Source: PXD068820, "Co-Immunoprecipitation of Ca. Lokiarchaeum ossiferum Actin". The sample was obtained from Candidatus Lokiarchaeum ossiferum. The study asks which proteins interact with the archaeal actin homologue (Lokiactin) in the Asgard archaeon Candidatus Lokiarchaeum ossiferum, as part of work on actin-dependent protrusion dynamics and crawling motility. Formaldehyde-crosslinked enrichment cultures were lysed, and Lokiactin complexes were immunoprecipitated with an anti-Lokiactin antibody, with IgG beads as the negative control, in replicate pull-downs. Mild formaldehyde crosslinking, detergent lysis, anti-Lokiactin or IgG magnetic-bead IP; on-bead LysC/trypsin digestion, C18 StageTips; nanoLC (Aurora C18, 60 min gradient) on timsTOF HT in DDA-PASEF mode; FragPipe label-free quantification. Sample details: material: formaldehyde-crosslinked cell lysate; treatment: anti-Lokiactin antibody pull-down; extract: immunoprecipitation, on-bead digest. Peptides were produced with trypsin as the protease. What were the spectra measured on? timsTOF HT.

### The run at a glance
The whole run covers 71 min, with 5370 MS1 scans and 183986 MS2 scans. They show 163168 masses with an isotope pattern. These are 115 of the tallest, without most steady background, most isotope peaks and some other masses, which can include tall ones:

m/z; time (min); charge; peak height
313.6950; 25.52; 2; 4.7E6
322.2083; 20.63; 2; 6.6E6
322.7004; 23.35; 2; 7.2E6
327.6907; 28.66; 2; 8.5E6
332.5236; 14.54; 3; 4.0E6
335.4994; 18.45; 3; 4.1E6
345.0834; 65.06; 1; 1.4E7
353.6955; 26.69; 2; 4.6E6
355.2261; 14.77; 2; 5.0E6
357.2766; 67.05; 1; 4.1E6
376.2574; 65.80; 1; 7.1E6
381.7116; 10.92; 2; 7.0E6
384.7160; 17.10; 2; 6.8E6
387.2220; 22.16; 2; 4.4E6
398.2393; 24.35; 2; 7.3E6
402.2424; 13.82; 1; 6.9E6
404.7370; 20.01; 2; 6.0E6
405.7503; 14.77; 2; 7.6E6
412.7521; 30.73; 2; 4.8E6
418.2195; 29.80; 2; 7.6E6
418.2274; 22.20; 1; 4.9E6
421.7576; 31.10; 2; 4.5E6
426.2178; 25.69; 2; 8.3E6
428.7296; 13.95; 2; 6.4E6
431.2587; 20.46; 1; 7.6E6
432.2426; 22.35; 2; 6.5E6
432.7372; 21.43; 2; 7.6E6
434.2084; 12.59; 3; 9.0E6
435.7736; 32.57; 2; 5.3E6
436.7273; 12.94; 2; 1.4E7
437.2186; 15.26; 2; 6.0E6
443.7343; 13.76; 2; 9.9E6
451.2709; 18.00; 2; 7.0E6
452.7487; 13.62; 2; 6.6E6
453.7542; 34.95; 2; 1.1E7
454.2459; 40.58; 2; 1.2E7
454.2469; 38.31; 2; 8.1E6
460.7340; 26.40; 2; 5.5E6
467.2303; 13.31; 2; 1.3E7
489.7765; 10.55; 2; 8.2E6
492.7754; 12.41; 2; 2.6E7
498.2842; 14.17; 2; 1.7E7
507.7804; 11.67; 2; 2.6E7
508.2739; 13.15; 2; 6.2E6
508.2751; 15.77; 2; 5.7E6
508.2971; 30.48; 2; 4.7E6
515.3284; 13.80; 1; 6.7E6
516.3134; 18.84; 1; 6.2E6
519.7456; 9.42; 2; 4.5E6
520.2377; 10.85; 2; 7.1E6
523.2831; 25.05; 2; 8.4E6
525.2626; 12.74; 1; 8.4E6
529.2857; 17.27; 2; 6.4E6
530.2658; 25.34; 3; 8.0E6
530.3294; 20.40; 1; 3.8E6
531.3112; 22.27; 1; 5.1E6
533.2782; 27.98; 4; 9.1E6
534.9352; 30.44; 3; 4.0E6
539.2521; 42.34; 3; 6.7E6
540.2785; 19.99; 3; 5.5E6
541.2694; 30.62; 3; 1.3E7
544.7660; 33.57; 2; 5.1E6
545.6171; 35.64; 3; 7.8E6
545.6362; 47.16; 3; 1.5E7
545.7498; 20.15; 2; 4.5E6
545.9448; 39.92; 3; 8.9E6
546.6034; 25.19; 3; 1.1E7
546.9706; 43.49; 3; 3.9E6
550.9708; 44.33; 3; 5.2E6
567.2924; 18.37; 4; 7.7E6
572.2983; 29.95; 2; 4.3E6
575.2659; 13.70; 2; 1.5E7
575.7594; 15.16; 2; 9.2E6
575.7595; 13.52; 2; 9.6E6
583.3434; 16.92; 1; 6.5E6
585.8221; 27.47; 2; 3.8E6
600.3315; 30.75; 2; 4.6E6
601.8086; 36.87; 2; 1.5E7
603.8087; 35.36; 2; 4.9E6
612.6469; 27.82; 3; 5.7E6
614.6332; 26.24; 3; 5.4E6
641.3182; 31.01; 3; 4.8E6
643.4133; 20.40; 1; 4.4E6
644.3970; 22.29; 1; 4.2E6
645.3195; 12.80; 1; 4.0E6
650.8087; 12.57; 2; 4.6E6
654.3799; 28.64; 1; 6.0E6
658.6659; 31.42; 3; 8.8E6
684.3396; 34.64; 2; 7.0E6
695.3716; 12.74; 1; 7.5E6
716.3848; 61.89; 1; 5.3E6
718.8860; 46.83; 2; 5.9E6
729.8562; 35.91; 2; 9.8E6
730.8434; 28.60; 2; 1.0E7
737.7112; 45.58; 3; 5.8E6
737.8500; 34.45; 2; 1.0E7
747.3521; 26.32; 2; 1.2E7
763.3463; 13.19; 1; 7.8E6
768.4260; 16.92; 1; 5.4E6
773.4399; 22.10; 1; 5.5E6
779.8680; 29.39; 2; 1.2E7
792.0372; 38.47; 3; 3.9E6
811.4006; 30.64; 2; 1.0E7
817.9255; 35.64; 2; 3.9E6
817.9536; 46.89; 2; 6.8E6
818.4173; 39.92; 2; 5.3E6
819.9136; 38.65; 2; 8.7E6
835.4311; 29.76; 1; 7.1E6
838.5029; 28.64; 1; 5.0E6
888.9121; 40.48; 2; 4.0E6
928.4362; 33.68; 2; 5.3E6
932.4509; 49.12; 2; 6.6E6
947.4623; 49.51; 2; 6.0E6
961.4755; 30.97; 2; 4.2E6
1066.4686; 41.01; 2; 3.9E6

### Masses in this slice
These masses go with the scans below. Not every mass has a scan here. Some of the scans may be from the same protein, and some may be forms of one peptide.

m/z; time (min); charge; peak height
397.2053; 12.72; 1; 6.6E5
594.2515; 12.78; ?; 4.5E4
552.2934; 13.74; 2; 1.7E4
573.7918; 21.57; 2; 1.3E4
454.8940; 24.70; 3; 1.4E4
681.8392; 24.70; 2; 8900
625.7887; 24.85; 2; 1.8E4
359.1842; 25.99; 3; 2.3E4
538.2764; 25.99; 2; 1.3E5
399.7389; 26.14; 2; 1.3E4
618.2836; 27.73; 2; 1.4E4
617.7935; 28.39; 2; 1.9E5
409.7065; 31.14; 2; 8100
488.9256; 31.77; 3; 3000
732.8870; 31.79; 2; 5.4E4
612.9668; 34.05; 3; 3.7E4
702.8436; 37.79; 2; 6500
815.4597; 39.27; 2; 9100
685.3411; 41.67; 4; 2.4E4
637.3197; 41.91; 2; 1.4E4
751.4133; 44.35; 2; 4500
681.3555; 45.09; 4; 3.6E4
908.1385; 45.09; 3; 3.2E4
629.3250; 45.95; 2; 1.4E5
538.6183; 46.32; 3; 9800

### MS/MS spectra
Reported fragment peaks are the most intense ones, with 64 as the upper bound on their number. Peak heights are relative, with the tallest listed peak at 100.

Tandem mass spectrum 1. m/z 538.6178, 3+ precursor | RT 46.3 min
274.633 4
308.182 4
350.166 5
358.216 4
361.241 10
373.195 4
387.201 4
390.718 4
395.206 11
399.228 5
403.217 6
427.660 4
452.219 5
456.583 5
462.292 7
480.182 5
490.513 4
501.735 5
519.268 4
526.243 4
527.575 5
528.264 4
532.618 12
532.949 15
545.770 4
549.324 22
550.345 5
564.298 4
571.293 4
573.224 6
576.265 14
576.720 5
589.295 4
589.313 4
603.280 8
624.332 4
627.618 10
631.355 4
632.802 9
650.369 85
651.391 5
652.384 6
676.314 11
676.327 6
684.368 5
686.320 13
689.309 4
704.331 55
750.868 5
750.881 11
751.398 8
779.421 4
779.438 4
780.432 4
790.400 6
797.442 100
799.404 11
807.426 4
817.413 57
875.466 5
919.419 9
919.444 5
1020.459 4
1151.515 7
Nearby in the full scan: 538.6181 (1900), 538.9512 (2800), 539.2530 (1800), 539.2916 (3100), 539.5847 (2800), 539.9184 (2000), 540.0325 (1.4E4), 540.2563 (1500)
Leading candidate: IDKMDTLFTSTLTK, 0.99
Protein: Chromosome partition protein Smc (NEF87_002809, A0ABY6HSN6)
Interpreted peaks: y(3) at 361.24; y(4) at 462.29; y(5) at 549.32; y(6) at 650.37; y(7) at 797.44; y(7)(2+) at 399.23; y(13)(2+) at 750.88; b(5) at 603.28; b(6) at 704.33; b(7) at 817.41; y(7)-H2O at 779.44; y(12)-H2O(2+) at 684.37; b(6)-H2O at 686.32; b(7)-H2O at 799.40; p-H2O(3+) at 532.62; p-NH3(3+) at 532.95; p(2+) at 807.43; internal TSTL at 403.22

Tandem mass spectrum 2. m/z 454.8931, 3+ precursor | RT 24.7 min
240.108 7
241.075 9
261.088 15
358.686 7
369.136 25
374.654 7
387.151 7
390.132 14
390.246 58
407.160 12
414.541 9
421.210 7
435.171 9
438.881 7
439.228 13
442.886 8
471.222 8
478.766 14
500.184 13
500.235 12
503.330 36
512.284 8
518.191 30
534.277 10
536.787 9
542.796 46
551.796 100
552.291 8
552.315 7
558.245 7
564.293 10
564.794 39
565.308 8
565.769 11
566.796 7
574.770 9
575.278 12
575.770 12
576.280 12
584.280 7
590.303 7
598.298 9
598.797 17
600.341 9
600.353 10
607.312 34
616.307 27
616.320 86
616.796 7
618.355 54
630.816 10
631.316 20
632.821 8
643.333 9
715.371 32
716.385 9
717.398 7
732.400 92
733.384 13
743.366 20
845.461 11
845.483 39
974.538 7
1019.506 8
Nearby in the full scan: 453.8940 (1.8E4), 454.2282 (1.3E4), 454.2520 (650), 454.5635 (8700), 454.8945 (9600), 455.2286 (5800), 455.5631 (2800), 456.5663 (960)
Leading candidate: MEEQLNDISRK, 0.99
Protein: Chromosome partition protein Smc (NEF87_002809, A0ABY6HSN6)
Interpreted peaks: y(3) at 390.25; y(4) at 503.33; y(5) at 618.36; y(6) at 732.40; y(7) at 845.48; y(9)(2+) at 551.80; y(10)(2+) at 616.32; b(2) at 261.09; b(3) at 390.13; b(4) at 518.19; y(5)-H2O at 600.34; y(6)-NH3 at 715.37; y(8)-NH3(2+) at 478.77; y(10)-H2O(2+) at 607.31; b(4)-H2O at 500.18; internal EEQ at 387.15; internal QLND at 471.22; internal EEQL at 500.24

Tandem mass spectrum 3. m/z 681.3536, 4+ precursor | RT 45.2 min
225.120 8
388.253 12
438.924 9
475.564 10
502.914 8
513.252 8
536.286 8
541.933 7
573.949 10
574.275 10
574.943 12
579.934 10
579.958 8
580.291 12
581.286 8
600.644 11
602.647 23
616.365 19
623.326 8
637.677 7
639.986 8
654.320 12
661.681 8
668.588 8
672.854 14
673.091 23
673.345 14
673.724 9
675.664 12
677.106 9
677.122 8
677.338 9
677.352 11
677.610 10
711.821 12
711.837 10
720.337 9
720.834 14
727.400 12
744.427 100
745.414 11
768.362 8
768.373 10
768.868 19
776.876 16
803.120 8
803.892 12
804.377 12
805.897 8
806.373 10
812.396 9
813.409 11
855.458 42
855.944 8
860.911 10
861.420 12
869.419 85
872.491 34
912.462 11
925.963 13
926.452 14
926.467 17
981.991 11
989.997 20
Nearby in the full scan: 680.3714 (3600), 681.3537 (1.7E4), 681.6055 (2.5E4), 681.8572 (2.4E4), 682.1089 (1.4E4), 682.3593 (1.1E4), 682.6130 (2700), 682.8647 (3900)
Leading candidate: QITAEREQMHSQLANLQQDLLQK, 0.90
Protein: Chromosome partition protein Smc (NEF87_002809, A0ABY6HSN6)
Interpreted peaks: y(3) at 388.25; y(5) at 616.37; y(6) at 744.43; y(7) at 872.49; b(12)(2+) at 720.34; b(13)(2+) at 776.88; b(14)(2+) at 812.40; b(14)(3+) at 541.93; b(15)(2+) at 869.42; b(15)(3+) at 579.96; b(16)(2+) at 925.96; b(17)(2+) at 990.00; y(6)-NH3 at 727.40; y(7)-NH3 at 855.46; b(2)-NH3 at 225.12; b(12)-NH3(2+) at 711.82; b(13)-NH3(2+) at 768.36; b(14)-NH3(2+) at 803.89; b(15)-NH3(2+) at 860.91; p-NH3(4+) at 677.11; b(15)(3+) isotope at 580.29; p-NH3(4+) isotope at 677.35; b(12)(2+) isotope at 720.83; b(15)-NH3(2+) isotope at 861.42; b(16)(2+) isotope at 926.47

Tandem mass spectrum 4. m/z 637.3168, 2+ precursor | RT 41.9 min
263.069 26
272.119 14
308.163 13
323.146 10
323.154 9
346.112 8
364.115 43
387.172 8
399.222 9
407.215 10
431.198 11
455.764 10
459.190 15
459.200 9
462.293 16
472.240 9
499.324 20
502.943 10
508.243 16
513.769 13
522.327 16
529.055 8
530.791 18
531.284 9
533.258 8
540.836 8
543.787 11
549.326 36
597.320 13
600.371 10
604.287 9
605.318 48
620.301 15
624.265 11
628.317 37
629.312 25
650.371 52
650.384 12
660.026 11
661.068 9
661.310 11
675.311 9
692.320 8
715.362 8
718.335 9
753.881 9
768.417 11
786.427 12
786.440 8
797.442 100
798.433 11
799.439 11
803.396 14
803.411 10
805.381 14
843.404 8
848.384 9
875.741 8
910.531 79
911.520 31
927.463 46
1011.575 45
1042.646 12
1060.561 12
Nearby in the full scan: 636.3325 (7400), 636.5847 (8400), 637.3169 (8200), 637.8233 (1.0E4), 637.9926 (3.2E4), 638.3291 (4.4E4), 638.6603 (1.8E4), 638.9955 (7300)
Relative to scan 1, the neutral mass is about 340.21 Da lighter. The peaks in common include that scan's y(4), y(5), y(6), y(7) and y(7)(2+). Shifted by that mass: that scan's b(5) to 263.07 (b(2) here), b(6) to 364.12 (b(3) here).
Leading candidate: M(ox)DTLFTSTLTK, 0.99
Protein: Chromosome partition protein Smc (NEF87_002809, A0ABY6HSN6)
Interpreted peaks: y(4) at 462.29; y(5) at 549.33; y(6) at 650.37; y(7) at 797.44; y(7)(2+) at 399.22; y(8) at 910.53; y(8)(2+) at 455.76; y(9) at 1011.58; b(2) at 263.07; b(3) at 364.12; b(5) at 624.27; b(3)-H2O at 346.11; b(4)-H2O at 459.19; p-CH4SO(2+) at 605.32; p-H2O(2+) at 628.32

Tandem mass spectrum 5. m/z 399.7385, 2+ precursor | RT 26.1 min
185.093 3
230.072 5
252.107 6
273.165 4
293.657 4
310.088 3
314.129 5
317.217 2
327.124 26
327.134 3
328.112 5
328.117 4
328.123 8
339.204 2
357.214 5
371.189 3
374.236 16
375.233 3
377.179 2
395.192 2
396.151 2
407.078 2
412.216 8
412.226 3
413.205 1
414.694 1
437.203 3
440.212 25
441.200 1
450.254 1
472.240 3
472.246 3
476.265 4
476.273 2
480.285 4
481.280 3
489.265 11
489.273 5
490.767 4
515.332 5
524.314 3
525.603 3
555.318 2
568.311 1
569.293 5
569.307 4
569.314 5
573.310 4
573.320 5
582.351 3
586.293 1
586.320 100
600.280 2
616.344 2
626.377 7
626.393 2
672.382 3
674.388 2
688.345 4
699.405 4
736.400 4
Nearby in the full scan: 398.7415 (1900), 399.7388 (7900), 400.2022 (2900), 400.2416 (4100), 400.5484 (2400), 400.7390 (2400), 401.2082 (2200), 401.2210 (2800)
Leading candidate: VIPDNLK, 0.85
Protein: Ubiquitin-like domain-containing protein (NEF87_002374, A0ABY6HRF6)
Interpreted peaks: y(3) at 374.24; y(4) at 489.27; y(5) at 586.32; y(6) at 699.41; y(3)-NH3 at 357.21; y(4)-NH3 at 472.24; y(5)-H2O at 568.31; y(5)-NH3 at 569.29; internal IPDN at 440.21

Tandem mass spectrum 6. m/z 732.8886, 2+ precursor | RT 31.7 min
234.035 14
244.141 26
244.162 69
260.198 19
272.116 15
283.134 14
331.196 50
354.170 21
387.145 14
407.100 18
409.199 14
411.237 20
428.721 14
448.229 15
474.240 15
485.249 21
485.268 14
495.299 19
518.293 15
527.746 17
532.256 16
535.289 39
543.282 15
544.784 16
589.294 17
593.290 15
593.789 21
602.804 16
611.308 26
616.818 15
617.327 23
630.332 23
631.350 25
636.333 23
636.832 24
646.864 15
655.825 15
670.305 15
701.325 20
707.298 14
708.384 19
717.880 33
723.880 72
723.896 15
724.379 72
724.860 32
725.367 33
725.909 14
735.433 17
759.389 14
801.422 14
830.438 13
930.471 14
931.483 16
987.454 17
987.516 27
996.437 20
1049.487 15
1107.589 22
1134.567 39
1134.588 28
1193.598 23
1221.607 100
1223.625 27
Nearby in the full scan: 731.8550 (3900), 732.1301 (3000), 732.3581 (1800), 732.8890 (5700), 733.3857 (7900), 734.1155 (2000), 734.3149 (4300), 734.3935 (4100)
Leading candidate: SRLIC(cam)QATGFSPK, 0.98
Interpreted peaks: y(2) at 244.16; y(3) at 331.20; y(5) at 535.29; y(6) at 636.33; b(2) at 244.14; b(5) at 630.33; b(8) at 930.47; b(9) at 987.52; b(10) at 1134.57; b(11) at 1221.61; b(11)(2+) at 611.31; b(9)-H2O(2+) at 485.25; b(11)-NH3(2+) at 602.80; a(11) at 1193.60; p-H2O(2+) at 723.88; p-NH3(2+) at 724.38

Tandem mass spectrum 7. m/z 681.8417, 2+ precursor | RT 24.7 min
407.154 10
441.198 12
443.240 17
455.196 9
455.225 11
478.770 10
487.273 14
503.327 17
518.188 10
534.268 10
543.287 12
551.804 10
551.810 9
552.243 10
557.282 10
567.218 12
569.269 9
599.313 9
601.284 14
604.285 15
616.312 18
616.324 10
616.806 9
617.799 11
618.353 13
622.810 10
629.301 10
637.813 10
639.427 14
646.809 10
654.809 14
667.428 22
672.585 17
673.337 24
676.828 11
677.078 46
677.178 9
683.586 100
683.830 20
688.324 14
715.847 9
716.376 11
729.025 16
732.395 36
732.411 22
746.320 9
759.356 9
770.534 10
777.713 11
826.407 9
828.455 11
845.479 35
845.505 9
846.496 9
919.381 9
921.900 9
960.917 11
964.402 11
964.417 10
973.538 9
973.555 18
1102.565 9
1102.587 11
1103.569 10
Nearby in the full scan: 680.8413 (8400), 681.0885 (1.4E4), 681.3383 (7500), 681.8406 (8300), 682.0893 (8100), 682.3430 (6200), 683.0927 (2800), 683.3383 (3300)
Same neutral mass as scan 2, at another charge and at about the same time. The peaks in common include scan 2's b(4), y(4), y(5), y(6), y(7) and y(10)(2+).
Leading candidate: MEEQLNDISRK, 0.99
Protein: Chromosome partition protein Smc (NEF87_002809, A0ABY6HSN6)
Interpreted peaks: y(4) at 503.33; y(5) at 618.35; y(6) at 732.40; y(7) at 845.48; y(8) at 973.54; y(8)(2+) at 487.27; y(9) at 1102.59; y(10)(2+) at 616.31; b(4) at 518.19; y(7)-NH3 at 828.46

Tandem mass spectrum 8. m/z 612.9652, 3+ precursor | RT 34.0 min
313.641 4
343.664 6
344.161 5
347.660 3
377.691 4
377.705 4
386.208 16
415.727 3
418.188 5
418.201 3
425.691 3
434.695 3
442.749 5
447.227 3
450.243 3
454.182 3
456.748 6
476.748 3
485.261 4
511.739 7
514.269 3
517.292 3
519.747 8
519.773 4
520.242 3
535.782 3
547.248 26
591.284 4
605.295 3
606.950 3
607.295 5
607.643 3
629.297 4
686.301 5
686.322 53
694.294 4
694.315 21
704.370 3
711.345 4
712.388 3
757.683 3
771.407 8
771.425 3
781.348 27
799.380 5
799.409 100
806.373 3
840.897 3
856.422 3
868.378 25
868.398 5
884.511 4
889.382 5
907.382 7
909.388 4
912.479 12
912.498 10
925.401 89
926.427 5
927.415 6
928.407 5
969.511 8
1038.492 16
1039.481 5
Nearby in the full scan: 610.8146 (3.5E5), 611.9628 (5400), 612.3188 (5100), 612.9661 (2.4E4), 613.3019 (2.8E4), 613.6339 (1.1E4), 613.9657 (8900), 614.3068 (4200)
Leading candidate: SRAAQDGLIGSSFEQDR, 0.99
Protein: Chromosome partition protein Smc (NEF87_002809, A0ABY6HSN6)
Interpreted peaks: y(3) at 418.20; y(4) at 547.25; y(5) at 694.32; y(5)(2+) at 347.66; y(6) at 781.35; y(7) at 868.38; y(7)(2+) at 434.70; y(8) at 925.40; y(9) at 1038.49; y(9)(2+) at 519.75; b(4) at 386.21; b(5) at 514.27; b(6) at 629.30; b(7) at 686.32; b(7)(2+) at 343.66; b(8) at 799.41; b(9) at 912.50; b(9)(2+) at 456.75; b(10) at 969.51; b(10)(2+) at 485.26; y(7)-H2O(2+) at 425.69; y(8)-H2O at 907.38; b(10)-NH3(2+) at 476.75; b(11)-H2O(2+) at 519.77; a(8) at 771.41; p-NH3(3+) at 607.30

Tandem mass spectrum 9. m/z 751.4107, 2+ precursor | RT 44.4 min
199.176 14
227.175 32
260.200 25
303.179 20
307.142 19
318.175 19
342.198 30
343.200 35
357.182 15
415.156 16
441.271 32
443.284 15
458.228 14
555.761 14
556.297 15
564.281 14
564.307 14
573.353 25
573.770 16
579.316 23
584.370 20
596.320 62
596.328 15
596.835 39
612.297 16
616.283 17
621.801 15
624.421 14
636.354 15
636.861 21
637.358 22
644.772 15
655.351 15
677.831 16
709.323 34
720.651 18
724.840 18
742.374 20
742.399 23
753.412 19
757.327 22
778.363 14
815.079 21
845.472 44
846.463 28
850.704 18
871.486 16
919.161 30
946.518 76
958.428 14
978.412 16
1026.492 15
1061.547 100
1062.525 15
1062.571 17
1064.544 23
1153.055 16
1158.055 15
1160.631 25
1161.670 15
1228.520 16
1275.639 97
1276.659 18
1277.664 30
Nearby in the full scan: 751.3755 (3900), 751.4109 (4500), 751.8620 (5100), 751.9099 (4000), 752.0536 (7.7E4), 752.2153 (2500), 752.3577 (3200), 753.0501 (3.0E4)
Leading candidate: LIDVDTGNTIAEIK, 0.99
Protein: Ubiquitin-like domain-containing protein (NEF87_002374, A0ABY6HRF6)
Interpreted peaks: y(2) at 260.20; y(8) at 845.47; y(9) at 946.52; y(10) at 1061.55; y(12) at 1275.64; b(2) at 227.18; b(3) at 342.20; b(4) at 441.27; b(5) at 556.30; p-H2O(2+) at 742.40

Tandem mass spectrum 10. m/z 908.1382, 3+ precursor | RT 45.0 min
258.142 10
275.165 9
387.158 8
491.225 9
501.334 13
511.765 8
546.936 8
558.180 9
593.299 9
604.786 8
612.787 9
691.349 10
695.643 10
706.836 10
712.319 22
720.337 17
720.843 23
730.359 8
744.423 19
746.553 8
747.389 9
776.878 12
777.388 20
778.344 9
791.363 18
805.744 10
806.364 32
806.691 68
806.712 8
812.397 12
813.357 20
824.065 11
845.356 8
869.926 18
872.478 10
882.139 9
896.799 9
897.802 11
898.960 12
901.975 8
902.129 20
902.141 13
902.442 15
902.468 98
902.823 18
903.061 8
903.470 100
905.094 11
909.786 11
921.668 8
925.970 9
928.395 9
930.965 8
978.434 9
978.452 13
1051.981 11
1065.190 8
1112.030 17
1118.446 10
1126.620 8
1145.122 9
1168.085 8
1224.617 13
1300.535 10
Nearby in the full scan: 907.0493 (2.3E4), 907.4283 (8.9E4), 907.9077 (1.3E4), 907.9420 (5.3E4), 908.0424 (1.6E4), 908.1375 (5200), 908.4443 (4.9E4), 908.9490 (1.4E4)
Same neutral mass as scan 3, at another charge and at about the same time. Recurring here: scan 3's b(12)(2+), b(13)(2+), b(14)(2+), b(16)(2+), y(6) and y(7).
Leading candidate: QITAEREQMHSQLANLQQDLLQK, 0.90
Protein: Chromosome partition protein Smc (NEF87_002809, A0ABY6HSN6)
Interpreted peaks: y(4) at 501.33; y(6) at 744.42; y(7) at 872.48; b(10)(2+) at 612.79; b(12)(2+) at 720.34; b(13)(2+) at 776.88; b(14)(2+) at 812.40; b(16)(2+) at 925.97; b(20)(2+) at 1168.09; b(21)(2+) at 1224.62; y(2)-NH3 at 258.14; p-H2O(3+) at 902.13; p-NH3(3+) at 902.47; b(12)(2+) isotope at 720.84

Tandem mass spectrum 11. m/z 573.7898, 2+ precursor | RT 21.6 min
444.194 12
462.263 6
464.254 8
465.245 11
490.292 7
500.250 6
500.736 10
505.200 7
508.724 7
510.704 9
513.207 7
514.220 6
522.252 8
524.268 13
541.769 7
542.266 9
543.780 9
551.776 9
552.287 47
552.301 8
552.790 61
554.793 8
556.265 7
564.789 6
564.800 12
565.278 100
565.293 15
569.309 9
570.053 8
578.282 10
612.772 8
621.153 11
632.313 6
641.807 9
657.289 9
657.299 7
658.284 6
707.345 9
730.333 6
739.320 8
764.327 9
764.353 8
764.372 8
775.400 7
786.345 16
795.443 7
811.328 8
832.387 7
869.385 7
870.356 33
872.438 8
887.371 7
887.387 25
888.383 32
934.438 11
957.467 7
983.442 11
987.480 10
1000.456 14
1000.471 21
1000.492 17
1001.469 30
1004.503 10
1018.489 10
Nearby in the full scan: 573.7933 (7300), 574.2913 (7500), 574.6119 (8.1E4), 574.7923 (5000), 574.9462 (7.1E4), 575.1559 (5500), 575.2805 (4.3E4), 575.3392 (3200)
Leading candidate: (carb)-VNERDETIK, 0.85
Protein: Chromosome partition protein Smc (NEF87_002809, A0ABY6HSN6)
Interpreted peaks: y(4) at 490.29; y(8) at 1004.50; b(4) at 542.27; b(5) at 657.30; b(6) at 786.35; b(7) at 887.39; b(7)(2+) at 444.19; b(8) at 1000.47; b(8)(2+) at 500.74; y(7)-H2O at 872.44; y(8)-NH3 at 987.48; b(4)-H2O at 524.27; b(7)-H2O at 869.39; b(7)-NH3 at 870.36; b(8)-NH3 at 983.44; p-H2O(2+) at 564.79; p-NH3(2+) at 565.28

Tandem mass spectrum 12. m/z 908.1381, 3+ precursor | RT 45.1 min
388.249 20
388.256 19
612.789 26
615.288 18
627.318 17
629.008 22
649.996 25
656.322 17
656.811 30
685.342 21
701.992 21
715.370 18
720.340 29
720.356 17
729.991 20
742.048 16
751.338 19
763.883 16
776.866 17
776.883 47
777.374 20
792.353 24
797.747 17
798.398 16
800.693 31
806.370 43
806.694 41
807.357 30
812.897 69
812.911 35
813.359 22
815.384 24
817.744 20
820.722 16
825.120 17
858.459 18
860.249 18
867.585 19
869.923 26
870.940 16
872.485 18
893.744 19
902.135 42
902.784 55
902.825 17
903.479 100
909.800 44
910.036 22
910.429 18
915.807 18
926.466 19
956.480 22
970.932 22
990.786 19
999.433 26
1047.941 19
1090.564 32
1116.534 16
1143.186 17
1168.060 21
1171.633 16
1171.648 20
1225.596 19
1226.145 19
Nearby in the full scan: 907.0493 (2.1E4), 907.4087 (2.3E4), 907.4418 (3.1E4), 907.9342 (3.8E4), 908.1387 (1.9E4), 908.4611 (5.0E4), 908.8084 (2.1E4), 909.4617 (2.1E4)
The same precursor as scan 10 and at about the same time. Recurring here: scan 10's b(10)(2+), b(12)(2+), b(13)(2+) and y(7).
Leading candidate: QITAEREQMHSQLANLQQDLLQK, 0.90
Protein: Chromosome partition protein Smc (NEF87_002809, A0ABY6HSN6)
Interpreted peaks: y(3) at 388.26; y(7) at 872.49; y(18)(2+) at 1090.56; b(8) at 956.48; b(10)(2+) at 612.79; b(12)(2+) at 720.34; b(13)(2+) at 776.88; p-H2O(3+) at 902.14

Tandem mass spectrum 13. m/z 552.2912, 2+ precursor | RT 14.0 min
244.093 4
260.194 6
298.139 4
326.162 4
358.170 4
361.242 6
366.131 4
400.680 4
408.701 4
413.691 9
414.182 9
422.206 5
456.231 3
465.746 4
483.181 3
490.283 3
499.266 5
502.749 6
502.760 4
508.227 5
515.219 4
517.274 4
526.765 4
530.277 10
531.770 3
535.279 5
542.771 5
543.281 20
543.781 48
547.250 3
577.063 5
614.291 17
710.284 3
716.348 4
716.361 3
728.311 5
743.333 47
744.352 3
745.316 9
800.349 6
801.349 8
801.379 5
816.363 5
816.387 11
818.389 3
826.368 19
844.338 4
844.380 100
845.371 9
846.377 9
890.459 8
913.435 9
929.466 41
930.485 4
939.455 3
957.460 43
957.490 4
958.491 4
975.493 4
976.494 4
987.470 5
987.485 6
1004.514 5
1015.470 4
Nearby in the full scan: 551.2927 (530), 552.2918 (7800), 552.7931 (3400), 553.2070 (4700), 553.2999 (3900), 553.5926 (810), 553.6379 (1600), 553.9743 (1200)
Against scan 11, the neutral mass is about 43.00 Da lighter. Shared peaks include scan 11's y(4) and y(8). Moved by the same mass: scan 11's b(4) to 499.27, b(5) to 614.29, b(6) to 743.33, b(7) to 844.38, b(8) to 957.46.
Leading candidate: VNERDETIK, 0.99
Protein: Chromosome partition protein Smc (NEF87_002809, A0ABY6HSN6)
Interpreted peaks: y(2) at 260.19; y(3) at 361.24; y(4) at 490.28; y(7) at 890.46; y(8) at 1004.51; y(8)(2+) at 502.75; b(4) at 499.27; b(5) at 614.29; b(6) at 743.33; b(7) at 844.38; b(8) at 957.46; y(8)-NH3 at 987.47; b(7)-H2O at 826.37; b(7)-H2O(2+) at 413.69; b(7)-NH3(2+) at 414.18; b(8)-H2O at 939.46; a(7) at 816.39; a(8) at 929.47; p-H2O(2+) at 543.28; p-NH3(2+) at 543.78; internal NE at 244.09; internal NERD at 515.22

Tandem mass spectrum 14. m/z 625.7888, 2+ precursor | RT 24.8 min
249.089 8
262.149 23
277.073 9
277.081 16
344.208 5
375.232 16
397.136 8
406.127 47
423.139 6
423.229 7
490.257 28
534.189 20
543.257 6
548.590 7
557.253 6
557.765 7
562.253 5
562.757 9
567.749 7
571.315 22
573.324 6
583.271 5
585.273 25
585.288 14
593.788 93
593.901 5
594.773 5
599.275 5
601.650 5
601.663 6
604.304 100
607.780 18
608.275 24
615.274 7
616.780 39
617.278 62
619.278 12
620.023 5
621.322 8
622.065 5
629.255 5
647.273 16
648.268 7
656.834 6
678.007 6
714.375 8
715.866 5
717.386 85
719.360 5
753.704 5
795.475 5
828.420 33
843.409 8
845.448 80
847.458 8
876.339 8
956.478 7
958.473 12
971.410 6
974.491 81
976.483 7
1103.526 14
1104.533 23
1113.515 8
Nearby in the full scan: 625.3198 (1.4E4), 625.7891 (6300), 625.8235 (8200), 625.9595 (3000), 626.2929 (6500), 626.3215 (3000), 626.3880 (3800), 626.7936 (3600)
Leading candidate: M(ox)EEQLNDISR, 0.99
Protein: Chromosome partition protein Smc (NEF87_002809, A0ABY6HSN6)
Interpreted peaks: y(2) at 262.15; y(3) at 375.23; y(4) at 490.26; y(5) at 604.30; y(6) at 717.39; y(7) at 845.45; y(7)(2+) at 423.23; y(8) at 974.49; y(9) at 1103.53; b(2) at 277.08; b(3) at 406.13; b(4) at 534.19; b(5) at 647.27; b(7) at 876.34; y(7)-NH3 at 828.42; y(8)-H2O at 956.48; y(9)-H2O(2+) at 543.26; b(5)-CH4SO at 583.27; b(5)-H2O at 629.26; b(8)-H2O at 971.41; a(2) at 249.09; a(5) at 619.28; p-CH4SO(2+) at 593.79; p-H2O(2+) at 616.78; p-NH3(2+) at 617.28

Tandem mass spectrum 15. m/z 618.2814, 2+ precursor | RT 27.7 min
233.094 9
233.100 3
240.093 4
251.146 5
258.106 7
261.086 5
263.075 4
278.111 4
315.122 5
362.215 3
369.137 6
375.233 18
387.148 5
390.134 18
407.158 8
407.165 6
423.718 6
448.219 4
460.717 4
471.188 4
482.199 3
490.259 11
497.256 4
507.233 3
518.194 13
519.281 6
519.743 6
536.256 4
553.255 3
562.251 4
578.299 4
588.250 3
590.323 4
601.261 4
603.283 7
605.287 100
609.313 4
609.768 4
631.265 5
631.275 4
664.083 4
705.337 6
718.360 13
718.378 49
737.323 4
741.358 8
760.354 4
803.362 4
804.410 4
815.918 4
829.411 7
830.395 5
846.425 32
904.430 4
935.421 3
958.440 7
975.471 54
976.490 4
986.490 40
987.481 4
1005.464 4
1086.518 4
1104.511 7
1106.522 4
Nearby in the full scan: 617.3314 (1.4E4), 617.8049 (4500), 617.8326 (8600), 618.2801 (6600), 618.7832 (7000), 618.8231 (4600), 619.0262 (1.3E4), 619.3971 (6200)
Against scan 2, this peptide measures about 127.11 Da lighter. The peaks in common include that scan's b(2), b(3) and b(4). Shifted by that mass: scan 2's y(6) to 605.29 (y(5) here), y(7) to 718.38 (y(6) here).
Leading candidate: MEEQLN(deam)DISR, 0.99
Protein: Chromosome partition protein Smc (NEF87_002809, A0ABY6HSN6)
Interpreted peaks: y(3) at 375.23; y(4) at 490.26; y(5) at 605.29; y(6) at 718.38; y(7) at 846.43; y(7)(2+) at 423.72; y(8) at 975.47; y(9) at 1104.51; b(2) at 261.09; b(3) at 390.13; b(4) at 518.19; b(5) at 631.28; y(7)-NH3 at 829.41; y(8)-NH3 at 958.44; y(9)-H2O at 1086.52; a(2) at 233.09; a(5) at 603.28; p-NH3(2+) at 609.77; internal EQ at 258.11; internal EEQ-H2O at 369.14; internal EEQ at 387.15

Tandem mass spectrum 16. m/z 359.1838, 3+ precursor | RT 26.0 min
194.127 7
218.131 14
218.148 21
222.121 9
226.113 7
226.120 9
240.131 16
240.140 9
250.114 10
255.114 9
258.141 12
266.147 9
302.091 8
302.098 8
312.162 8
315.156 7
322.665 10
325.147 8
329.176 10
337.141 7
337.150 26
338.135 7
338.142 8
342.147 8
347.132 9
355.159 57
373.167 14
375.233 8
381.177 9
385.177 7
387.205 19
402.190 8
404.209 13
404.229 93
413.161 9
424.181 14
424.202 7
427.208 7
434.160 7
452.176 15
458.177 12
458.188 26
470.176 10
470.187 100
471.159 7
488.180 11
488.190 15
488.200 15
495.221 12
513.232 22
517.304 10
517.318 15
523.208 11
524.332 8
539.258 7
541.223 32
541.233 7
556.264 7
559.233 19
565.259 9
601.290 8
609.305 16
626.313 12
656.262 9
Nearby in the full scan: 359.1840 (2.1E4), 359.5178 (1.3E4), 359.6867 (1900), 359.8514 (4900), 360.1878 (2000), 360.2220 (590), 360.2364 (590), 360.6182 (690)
Leading candidate: EKDDALWAK, 0.99
Protein: Chromosome partition protein Smc (NEF87_002809, A0ABY6HSN6)
Interpreted peaks: y(2) at 218.15; y(3) at 404.23; y(4) at 517.32; b(2) at 258.14; b(3) at 373.17; b(4) at 488.20; b(5) at 559.23; y(3)-NH3 at 387.21; b(2)-H2O at 240.13; b(3)-H2O at 355.16; b(4)-H2O at 470.19; b(5)-H2O at 541.22; internal DDA at 302.10

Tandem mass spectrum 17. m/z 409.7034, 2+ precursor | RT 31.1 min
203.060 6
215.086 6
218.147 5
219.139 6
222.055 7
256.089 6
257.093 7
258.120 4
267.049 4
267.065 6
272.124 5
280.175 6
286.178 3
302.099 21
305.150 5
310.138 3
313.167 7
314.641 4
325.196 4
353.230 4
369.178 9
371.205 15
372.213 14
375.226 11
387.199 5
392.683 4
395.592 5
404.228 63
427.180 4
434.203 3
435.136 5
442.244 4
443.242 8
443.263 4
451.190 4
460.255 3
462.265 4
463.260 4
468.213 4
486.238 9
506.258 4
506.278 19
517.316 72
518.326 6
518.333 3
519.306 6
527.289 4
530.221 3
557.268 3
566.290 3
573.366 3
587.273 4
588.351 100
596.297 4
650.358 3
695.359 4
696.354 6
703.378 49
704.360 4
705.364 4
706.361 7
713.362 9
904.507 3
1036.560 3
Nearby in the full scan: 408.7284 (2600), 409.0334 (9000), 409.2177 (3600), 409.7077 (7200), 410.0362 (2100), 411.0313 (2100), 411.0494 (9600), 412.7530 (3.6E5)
Relative to scan 16, this peptide measures about 257.14 Da lighter. Recurring here: that scan's y(2), y(3) and y(4). Moved by the same mass: that scan's b(5) to 302.10 (b(3) here).
Leading candidate: DDALWAK, 0.99
Protein: Chromosome partition protein Smc (NEF87_002809, A0ABY6HSN6)
Interpreted peaks: y(2) at 218.15; y(3) at 404.23; y(4) at 517.32; y(5) at 588.35; y(6) at 703.38; b(3) at 302.10; y(3)-NH3 at 387.20; internal ALW at 371.21; internal ALWA at 442.24; internal DALW at 486.24

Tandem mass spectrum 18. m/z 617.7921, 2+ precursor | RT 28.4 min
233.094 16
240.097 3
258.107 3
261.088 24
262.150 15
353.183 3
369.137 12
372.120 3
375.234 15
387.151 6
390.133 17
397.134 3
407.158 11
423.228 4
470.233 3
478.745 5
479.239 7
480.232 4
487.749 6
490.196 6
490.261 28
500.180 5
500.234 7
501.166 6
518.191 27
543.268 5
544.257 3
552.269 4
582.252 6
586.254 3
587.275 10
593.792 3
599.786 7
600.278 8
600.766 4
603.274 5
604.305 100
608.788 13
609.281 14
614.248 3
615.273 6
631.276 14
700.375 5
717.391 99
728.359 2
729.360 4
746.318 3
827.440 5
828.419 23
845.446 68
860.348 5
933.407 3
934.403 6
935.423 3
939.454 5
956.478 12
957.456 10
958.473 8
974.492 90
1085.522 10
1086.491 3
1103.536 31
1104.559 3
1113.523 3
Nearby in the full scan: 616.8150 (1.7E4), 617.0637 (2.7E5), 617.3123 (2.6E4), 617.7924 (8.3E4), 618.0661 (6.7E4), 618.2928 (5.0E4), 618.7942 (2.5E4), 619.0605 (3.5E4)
Against scan 15, the neutral mass is about 0.98 Da lighter. Shared peaks include scan 15's b(2), b(3), b(4), b(5), y(3) and y(4). Moved by the same mass, divided by the ion's charge: that scan's y(5) to 604.31, y(6) to 717.39, y(7) to 845.45, y(7)(2+) to 423.23, y(8) to 974.49.
Leading candidate: MEEQLNDISR, 0.99
Protein: Chromosome partition protein Smc (NEF87_002809, A0ABY6HSN6)
Interpreted peaks: y(2) at 262.15; y(3) at 375.23; y(4) at 490.26; y(5) at 604.31; y(6) at 717.39; y(7) at 845.45; y(7)(2+) at 423.23; y(8) at 974.49; y(8)(2+) at 487.75; y(9) at 1103.54; y(9)(2+) at 552.27; b(2) at 261.09; b(3) at 390.13; b(4) at 518.19; b(5) at 631.28; b(7) at 860.35; y(5)-NH3 at 587.28; y(7)-H2O at 827.44; y(7)-NH3 at 828.42; y(8)-H2O at 956.48; y(8)-NH3 at 957.46; y(8)-H2O(2+) at 478.75; y(8)-NH3(2+) at 479.24; y(9)-H2O at 1085.52; y(9)-H2O(2+) at 543.27; b(3)-H2O at 372.12; b(4)-H2O at 500.18; b(4)-NH3 at 501.17; b(5)-NH3 at 614.25; a(2) at 233.09; a(4) at 490.20; p-H2O(2+) at 608.79; p-NH3(2+) at 609.28; internal EQ-H2O at 240.10; internal EQ at 258.11; internal EEQ at 387.15; internal EEQL at 500.23

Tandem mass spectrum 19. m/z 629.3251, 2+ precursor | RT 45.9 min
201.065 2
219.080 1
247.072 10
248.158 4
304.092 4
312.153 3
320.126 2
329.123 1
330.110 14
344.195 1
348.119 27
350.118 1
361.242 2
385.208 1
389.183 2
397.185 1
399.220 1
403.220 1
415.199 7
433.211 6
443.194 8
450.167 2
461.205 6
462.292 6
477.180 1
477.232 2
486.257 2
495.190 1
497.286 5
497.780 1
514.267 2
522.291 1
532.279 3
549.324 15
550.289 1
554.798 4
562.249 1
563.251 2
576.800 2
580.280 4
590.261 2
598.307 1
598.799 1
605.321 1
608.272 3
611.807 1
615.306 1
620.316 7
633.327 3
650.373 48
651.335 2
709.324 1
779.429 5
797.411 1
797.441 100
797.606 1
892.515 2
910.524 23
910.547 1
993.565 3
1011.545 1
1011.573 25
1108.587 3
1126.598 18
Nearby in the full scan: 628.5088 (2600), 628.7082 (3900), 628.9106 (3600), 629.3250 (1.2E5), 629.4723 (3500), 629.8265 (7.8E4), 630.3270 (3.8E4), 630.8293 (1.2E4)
Against scan 4, the neutral mass is about 15.98 Da lighter. Shared peaks include scan 4's y(4), y(5), y(6), y(7), y(7)(2+), y(8) and y(9). Shifted by that mass: that scan's b(5) to 608.27.
Leading candidate: MDTLFTSTLTK, 0.99
Protein: Chromosome partition protein Smc (NEF87_002809, A0ABY6HSN6)
Interpreted peaks: y(2) at 248.16; y(3) at 361.24; y(4) at 462.29; y(5) at 549.32; y(6) at 650.37; y(7) at 797.44; y(7)(2+) at 399.22; y(8) at 910.52; y(9) at 1011.57; y(10) at 1126.60; b(2) at 247.07; b(3) at 348.12; b(4) at 461.21; b(5) at 608.27; b(6) at 709.32; y(7)-H2O at 779.43; y(8)-H2O at 892.52; y(9)-H2O at 993.57; y(9)-H2O(2+) at 497.29; y(9)-NH3(2+) at 497.78; y(10)-H2O at 1108.59; y(10)-H2O(2+) at 554.80; b(3)-H2O at 330.11; b(4)-H2O at 443.19; b(5)-H2O at 590.26; a(2) at 219.08; a(3) at 320.13; a(4) at 433.21; a(5) at 580.28; p-H2O(2+) at 620.32; internal TSTL at 403.22; internal DTLF at 477.23

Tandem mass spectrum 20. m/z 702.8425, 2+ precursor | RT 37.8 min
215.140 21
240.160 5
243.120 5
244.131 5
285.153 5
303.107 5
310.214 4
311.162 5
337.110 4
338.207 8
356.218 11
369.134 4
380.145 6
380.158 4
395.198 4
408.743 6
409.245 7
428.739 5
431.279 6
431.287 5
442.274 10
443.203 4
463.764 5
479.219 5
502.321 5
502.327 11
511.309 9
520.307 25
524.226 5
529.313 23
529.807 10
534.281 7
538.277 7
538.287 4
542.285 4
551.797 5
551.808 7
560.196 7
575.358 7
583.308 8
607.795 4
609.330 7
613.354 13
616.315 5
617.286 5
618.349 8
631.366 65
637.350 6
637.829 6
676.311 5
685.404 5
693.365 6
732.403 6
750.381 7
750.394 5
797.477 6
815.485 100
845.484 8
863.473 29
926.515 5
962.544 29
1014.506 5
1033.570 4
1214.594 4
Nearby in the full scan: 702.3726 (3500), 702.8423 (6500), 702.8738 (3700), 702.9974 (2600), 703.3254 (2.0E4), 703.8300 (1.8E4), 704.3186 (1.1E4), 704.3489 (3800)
Compared with scan 7, this peptide measures about 42.00 Da heavier. Recurring here: scan 7's y(5), y(6), y(7) and y(10)(2+). Shifted by that mass: scan 7's b(4) to 560.20.
Leading candidate: (ac)-MEEQLNDISRK, 0.90
Protein: Chromosome partition protein Smc (NEF87_002809, A0ABY6HSN6)
Interpreted peaks: y(5) at 618.35; y(6) at 732.40; y(7) at 845.48; y(9)(2+) at 551.80; y(10)(2+) at 616.32; b(4) at 560.20; y(10)-NH3 at 1214.59; y(10)-NH3(2+) at 607.80

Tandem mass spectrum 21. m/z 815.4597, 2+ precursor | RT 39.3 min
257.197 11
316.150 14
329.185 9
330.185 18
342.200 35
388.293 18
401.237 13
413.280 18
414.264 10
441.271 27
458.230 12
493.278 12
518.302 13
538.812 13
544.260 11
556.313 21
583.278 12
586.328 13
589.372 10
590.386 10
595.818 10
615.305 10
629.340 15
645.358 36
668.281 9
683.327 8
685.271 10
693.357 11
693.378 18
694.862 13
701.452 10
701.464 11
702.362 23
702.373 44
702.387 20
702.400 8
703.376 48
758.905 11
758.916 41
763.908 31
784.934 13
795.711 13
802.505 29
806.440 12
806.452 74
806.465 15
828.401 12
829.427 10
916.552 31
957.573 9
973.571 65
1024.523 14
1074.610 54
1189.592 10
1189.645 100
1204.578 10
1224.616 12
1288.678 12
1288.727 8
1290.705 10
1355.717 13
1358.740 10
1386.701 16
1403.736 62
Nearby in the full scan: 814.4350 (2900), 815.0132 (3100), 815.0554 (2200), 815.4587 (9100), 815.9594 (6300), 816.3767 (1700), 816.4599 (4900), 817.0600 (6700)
Compared with scan 9, this peptide measures about 128.10 Da heavier. The peaks in common include that scan's b(3) and b(4). Shifted by that mass: that scan's y(2) to 388.29 (y(3) here), y(8) to 973.57 (y(9) here), y(9) to 1074.61 (y(10) here), y(10) to 1189.65 (y(11) here), y(12) to 1403.74 (y(13) here).
Leading candidate: LIDVDTGNTIAEIKK, 0.99
Protein: Ubiquitin-like domain-containing protein (NEF87_002374, A0ABY6HRF6)
Interpreted peaks: y(3) at 388.29; y(6) at 701.45; y(7) at 802.51; y(8) at 916.55; y(9) at 973.57; y(10) at 1074.61; y(11) at 1189.65; y(12) at 1288.73; y(13) at 1403.74; y(13)(2+) at 702.37; y(14)(2+) at 758.92; b(3) at 342.20; b(4) at 441.27; b(8) at 828.40; b(13) at 1355.72; y(2)-H2O at 257.20; y(11)-H2O(2+) at 586.33; y(13)-NH3 at 1386.70; y(13)-H2O(2+) at 693.36; b(10)-H2O at 1024.52; b(12)-H2O at 1224.62; p-H2O(2+) at 806.45; internal VDT at 316.15; internal NTI at 329.19

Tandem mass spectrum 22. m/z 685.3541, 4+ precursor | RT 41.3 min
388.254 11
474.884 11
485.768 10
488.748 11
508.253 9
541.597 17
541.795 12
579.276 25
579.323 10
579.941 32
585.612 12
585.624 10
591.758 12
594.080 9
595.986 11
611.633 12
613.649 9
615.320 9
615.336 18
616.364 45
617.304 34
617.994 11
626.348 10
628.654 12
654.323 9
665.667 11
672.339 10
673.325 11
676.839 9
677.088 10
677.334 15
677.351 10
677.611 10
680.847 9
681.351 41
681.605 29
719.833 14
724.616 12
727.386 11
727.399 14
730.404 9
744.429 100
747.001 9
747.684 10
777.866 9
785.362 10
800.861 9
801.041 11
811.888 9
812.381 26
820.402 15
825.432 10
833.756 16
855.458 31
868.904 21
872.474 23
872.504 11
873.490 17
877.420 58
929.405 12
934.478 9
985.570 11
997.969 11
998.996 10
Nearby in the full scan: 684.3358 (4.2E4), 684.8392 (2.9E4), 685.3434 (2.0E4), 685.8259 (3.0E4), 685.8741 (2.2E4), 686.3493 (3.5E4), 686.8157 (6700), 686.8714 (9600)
Compared with scan 10, this peptide measures about 15.99 Da heavier. The peaks in common include that scan's y(6) and y(7). Shifted by that mass, divided by the ion's charge: scan 10's b(14)(2+) to 820.40.
Leading candidate: QITAEREQM(ox)HSQLANLQQDLLQK, 0.90
Protein: Chromosome partition protein Smc (NEF87_002809, A0ABY6HSN6)
Interpreted peaks: y(3) at 388.25; y(5) at 616.36; y(6) at 744.43; y(7) at 872.47; y(8) at 985.57; b(14)(2+) at 820.40; b(15)(2+) at 877.42; b(17)(3+) at 665.67; y(6)-NH3 at 727.40; y(7)-NH3 at 855.46; y(9)-NH3(2+) at 541.80; b(12)-NH3(2+) at 719.83; b(14)-NH3(2+) at 811.89; b(15)-NH3(2+) at 868.90; p-H2O(4+) at 680.85

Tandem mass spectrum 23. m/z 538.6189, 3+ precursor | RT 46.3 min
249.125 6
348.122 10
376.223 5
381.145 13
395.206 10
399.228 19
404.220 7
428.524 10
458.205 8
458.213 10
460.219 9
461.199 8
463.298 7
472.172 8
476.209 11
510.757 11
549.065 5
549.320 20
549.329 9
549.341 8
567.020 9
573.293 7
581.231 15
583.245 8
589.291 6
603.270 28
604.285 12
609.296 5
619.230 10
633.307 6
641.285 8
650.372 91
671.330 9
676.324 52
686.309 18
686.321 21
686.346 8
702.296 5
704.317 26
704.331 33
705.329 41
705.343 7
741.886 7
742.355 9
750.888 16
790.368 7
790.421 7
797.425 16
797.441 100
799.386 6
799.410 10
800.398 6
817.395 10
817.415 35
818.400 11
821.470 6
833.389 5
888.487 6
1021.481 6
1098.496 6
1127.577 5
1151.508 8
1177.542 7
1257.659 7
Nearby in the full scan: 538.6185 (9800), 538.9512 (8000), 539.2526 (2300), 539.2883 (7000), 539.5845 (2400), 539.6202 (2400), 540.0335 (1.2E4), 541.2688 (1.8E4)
Same precursor as scan 1 and at about the same time. Shared peaks include that scan's b(5), b(6), b(7), y(5), y(6), y(7), y(7)(2+) and y(13)(2+).
Leading candidate: IDKMDTLFTSTLTK, 0.99
Protein: Chromosome partition protein Smc (NEF87_002809, A0ABY6HSN6)
Interpreted peaks: y(5) at 549.32; y(6) at 650.37; y(7) at 797.44; y(7)(2+) at 399.23; y(11) at 1257.66; y(13)(2+) at 750.89; b(5) at 603.27; b(6) at 704.33; b(7) at 817.42; y(13)-H2O(2+) at 741.89; b(6)-H2O at 686.32; b(7)-H2O at 799.41; b(7)-NH3 at 800.40; internal FT at 249.13; internal MDT at 348.12

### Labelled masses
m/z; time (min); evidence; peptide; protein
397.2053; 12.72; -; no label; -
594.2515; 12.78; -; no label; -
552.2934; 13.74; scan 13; VNERDETIK; Chromosome partition protein Smc (A0ABY6HSN6)
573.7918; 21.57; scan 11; (carb)-VNERDETIK; Chromosome partition protein Smc (A0ABY6HSN6)
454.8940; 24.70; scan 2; MEEQLNDISRK; Chromosome partition protein Smc (A0ABY6HSN6)
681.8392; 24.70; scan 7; MEEQLNDISRK; Chromosome partition protein Smc (A0ABY6HSN6)
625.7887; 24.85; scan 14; M(ox)EEQLNDISR; Chromosome partition protein Smc (A0ABY6HSN6)
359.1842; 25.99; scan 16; EKDDALWAK; Chromosome partition protein Smc (A0ABY6HSN6)
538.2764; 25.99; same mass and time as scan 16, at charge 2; EKDDALWAK; Chromosome partition protein Smc (A0ABY6HSN6)
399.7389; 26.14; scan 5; VIPDNLK; Ubiquitin-like domain-containing protein (A0ABY6HRF6)
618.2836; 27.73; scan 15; MEEQLN(deam)DISR; Chromosome partition protein Smc (A0ABY6HSN6)
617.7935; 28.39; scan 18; MEEQLNDISR; Chromosome partition protein Smc (A0ABY6HSN6)
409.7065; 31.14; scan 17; DDALWAK; Chromosome partition protein Smc (A0ABY6HSN6)
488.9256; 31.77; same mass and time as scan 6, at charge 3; SRLIC(cam)QATGFSPK; -
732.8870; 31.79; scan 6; SRLIC(cam)QATGFSPK; -
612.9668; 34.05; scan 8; SRAAQDGLIGSSFEQDR; Chromosome partition protein Smc (A0ABY6HSN6)
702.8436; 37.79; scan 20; (ac)-MEEQLNDISRK; Chromosome partition protein Smc (A0ABY6HSN6)
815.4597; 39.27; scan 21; LIDVDTGNTIAEIKK; Ubiquitin-like domain-containing protein (A0ABY6HRF6)
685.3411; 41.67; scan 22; QITAEREQM(ox)HSQLANLQQDLLQK; Chromosome partition protein Smc (A0ABY6HSN6)
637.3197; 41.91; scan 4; M(ox)DTLFTSTLTK; Chromosome partition protein Smc (A0ABY6HSN6)
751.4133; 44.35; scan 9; LIDVDTGNTIAEIK; Ubiquitin-like domain-containing protein (A0ABY6HRF6)
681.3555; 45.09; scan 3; QITAEREQMHSQLANLQQDLLQK; Chromosome partition protein Smc (A0ABY6HSN6)
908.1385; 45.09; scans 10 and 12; QITAEREQMHSQLANLQQDLLQK; Chromosome partition protein Smc (A0ABY6HSN6)
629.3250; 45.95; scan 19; MDTLFTSTLTK; Chromosome partition protein Smc (A0ABY6HSN6)
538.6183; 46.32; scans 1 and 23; IDKMDTLFTSTLTK; Chromosome partition protein Smc (A0ABY6HSN6)

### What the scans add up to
- Scans 1, 2, 3, 4, 7, 8, 10, 11, 12, 13, 14, 15, 16, 17, 18, 19, 20, 22 and 23: 9 peptides of Chromosome partition protein Smc (NEF87_002809, A0ABY6HSN6). These scans cover residues 1-34, 53-61, 67-89 and 100-116 of its 276 residues.
- Scans 5, 9 and 21: 3 peptides of Ubiquitin-like domain-containing protein (NEF87_002374, A0ABY6HRF6). These scans cover residues 19-33 and 55-61 of its 84 residues.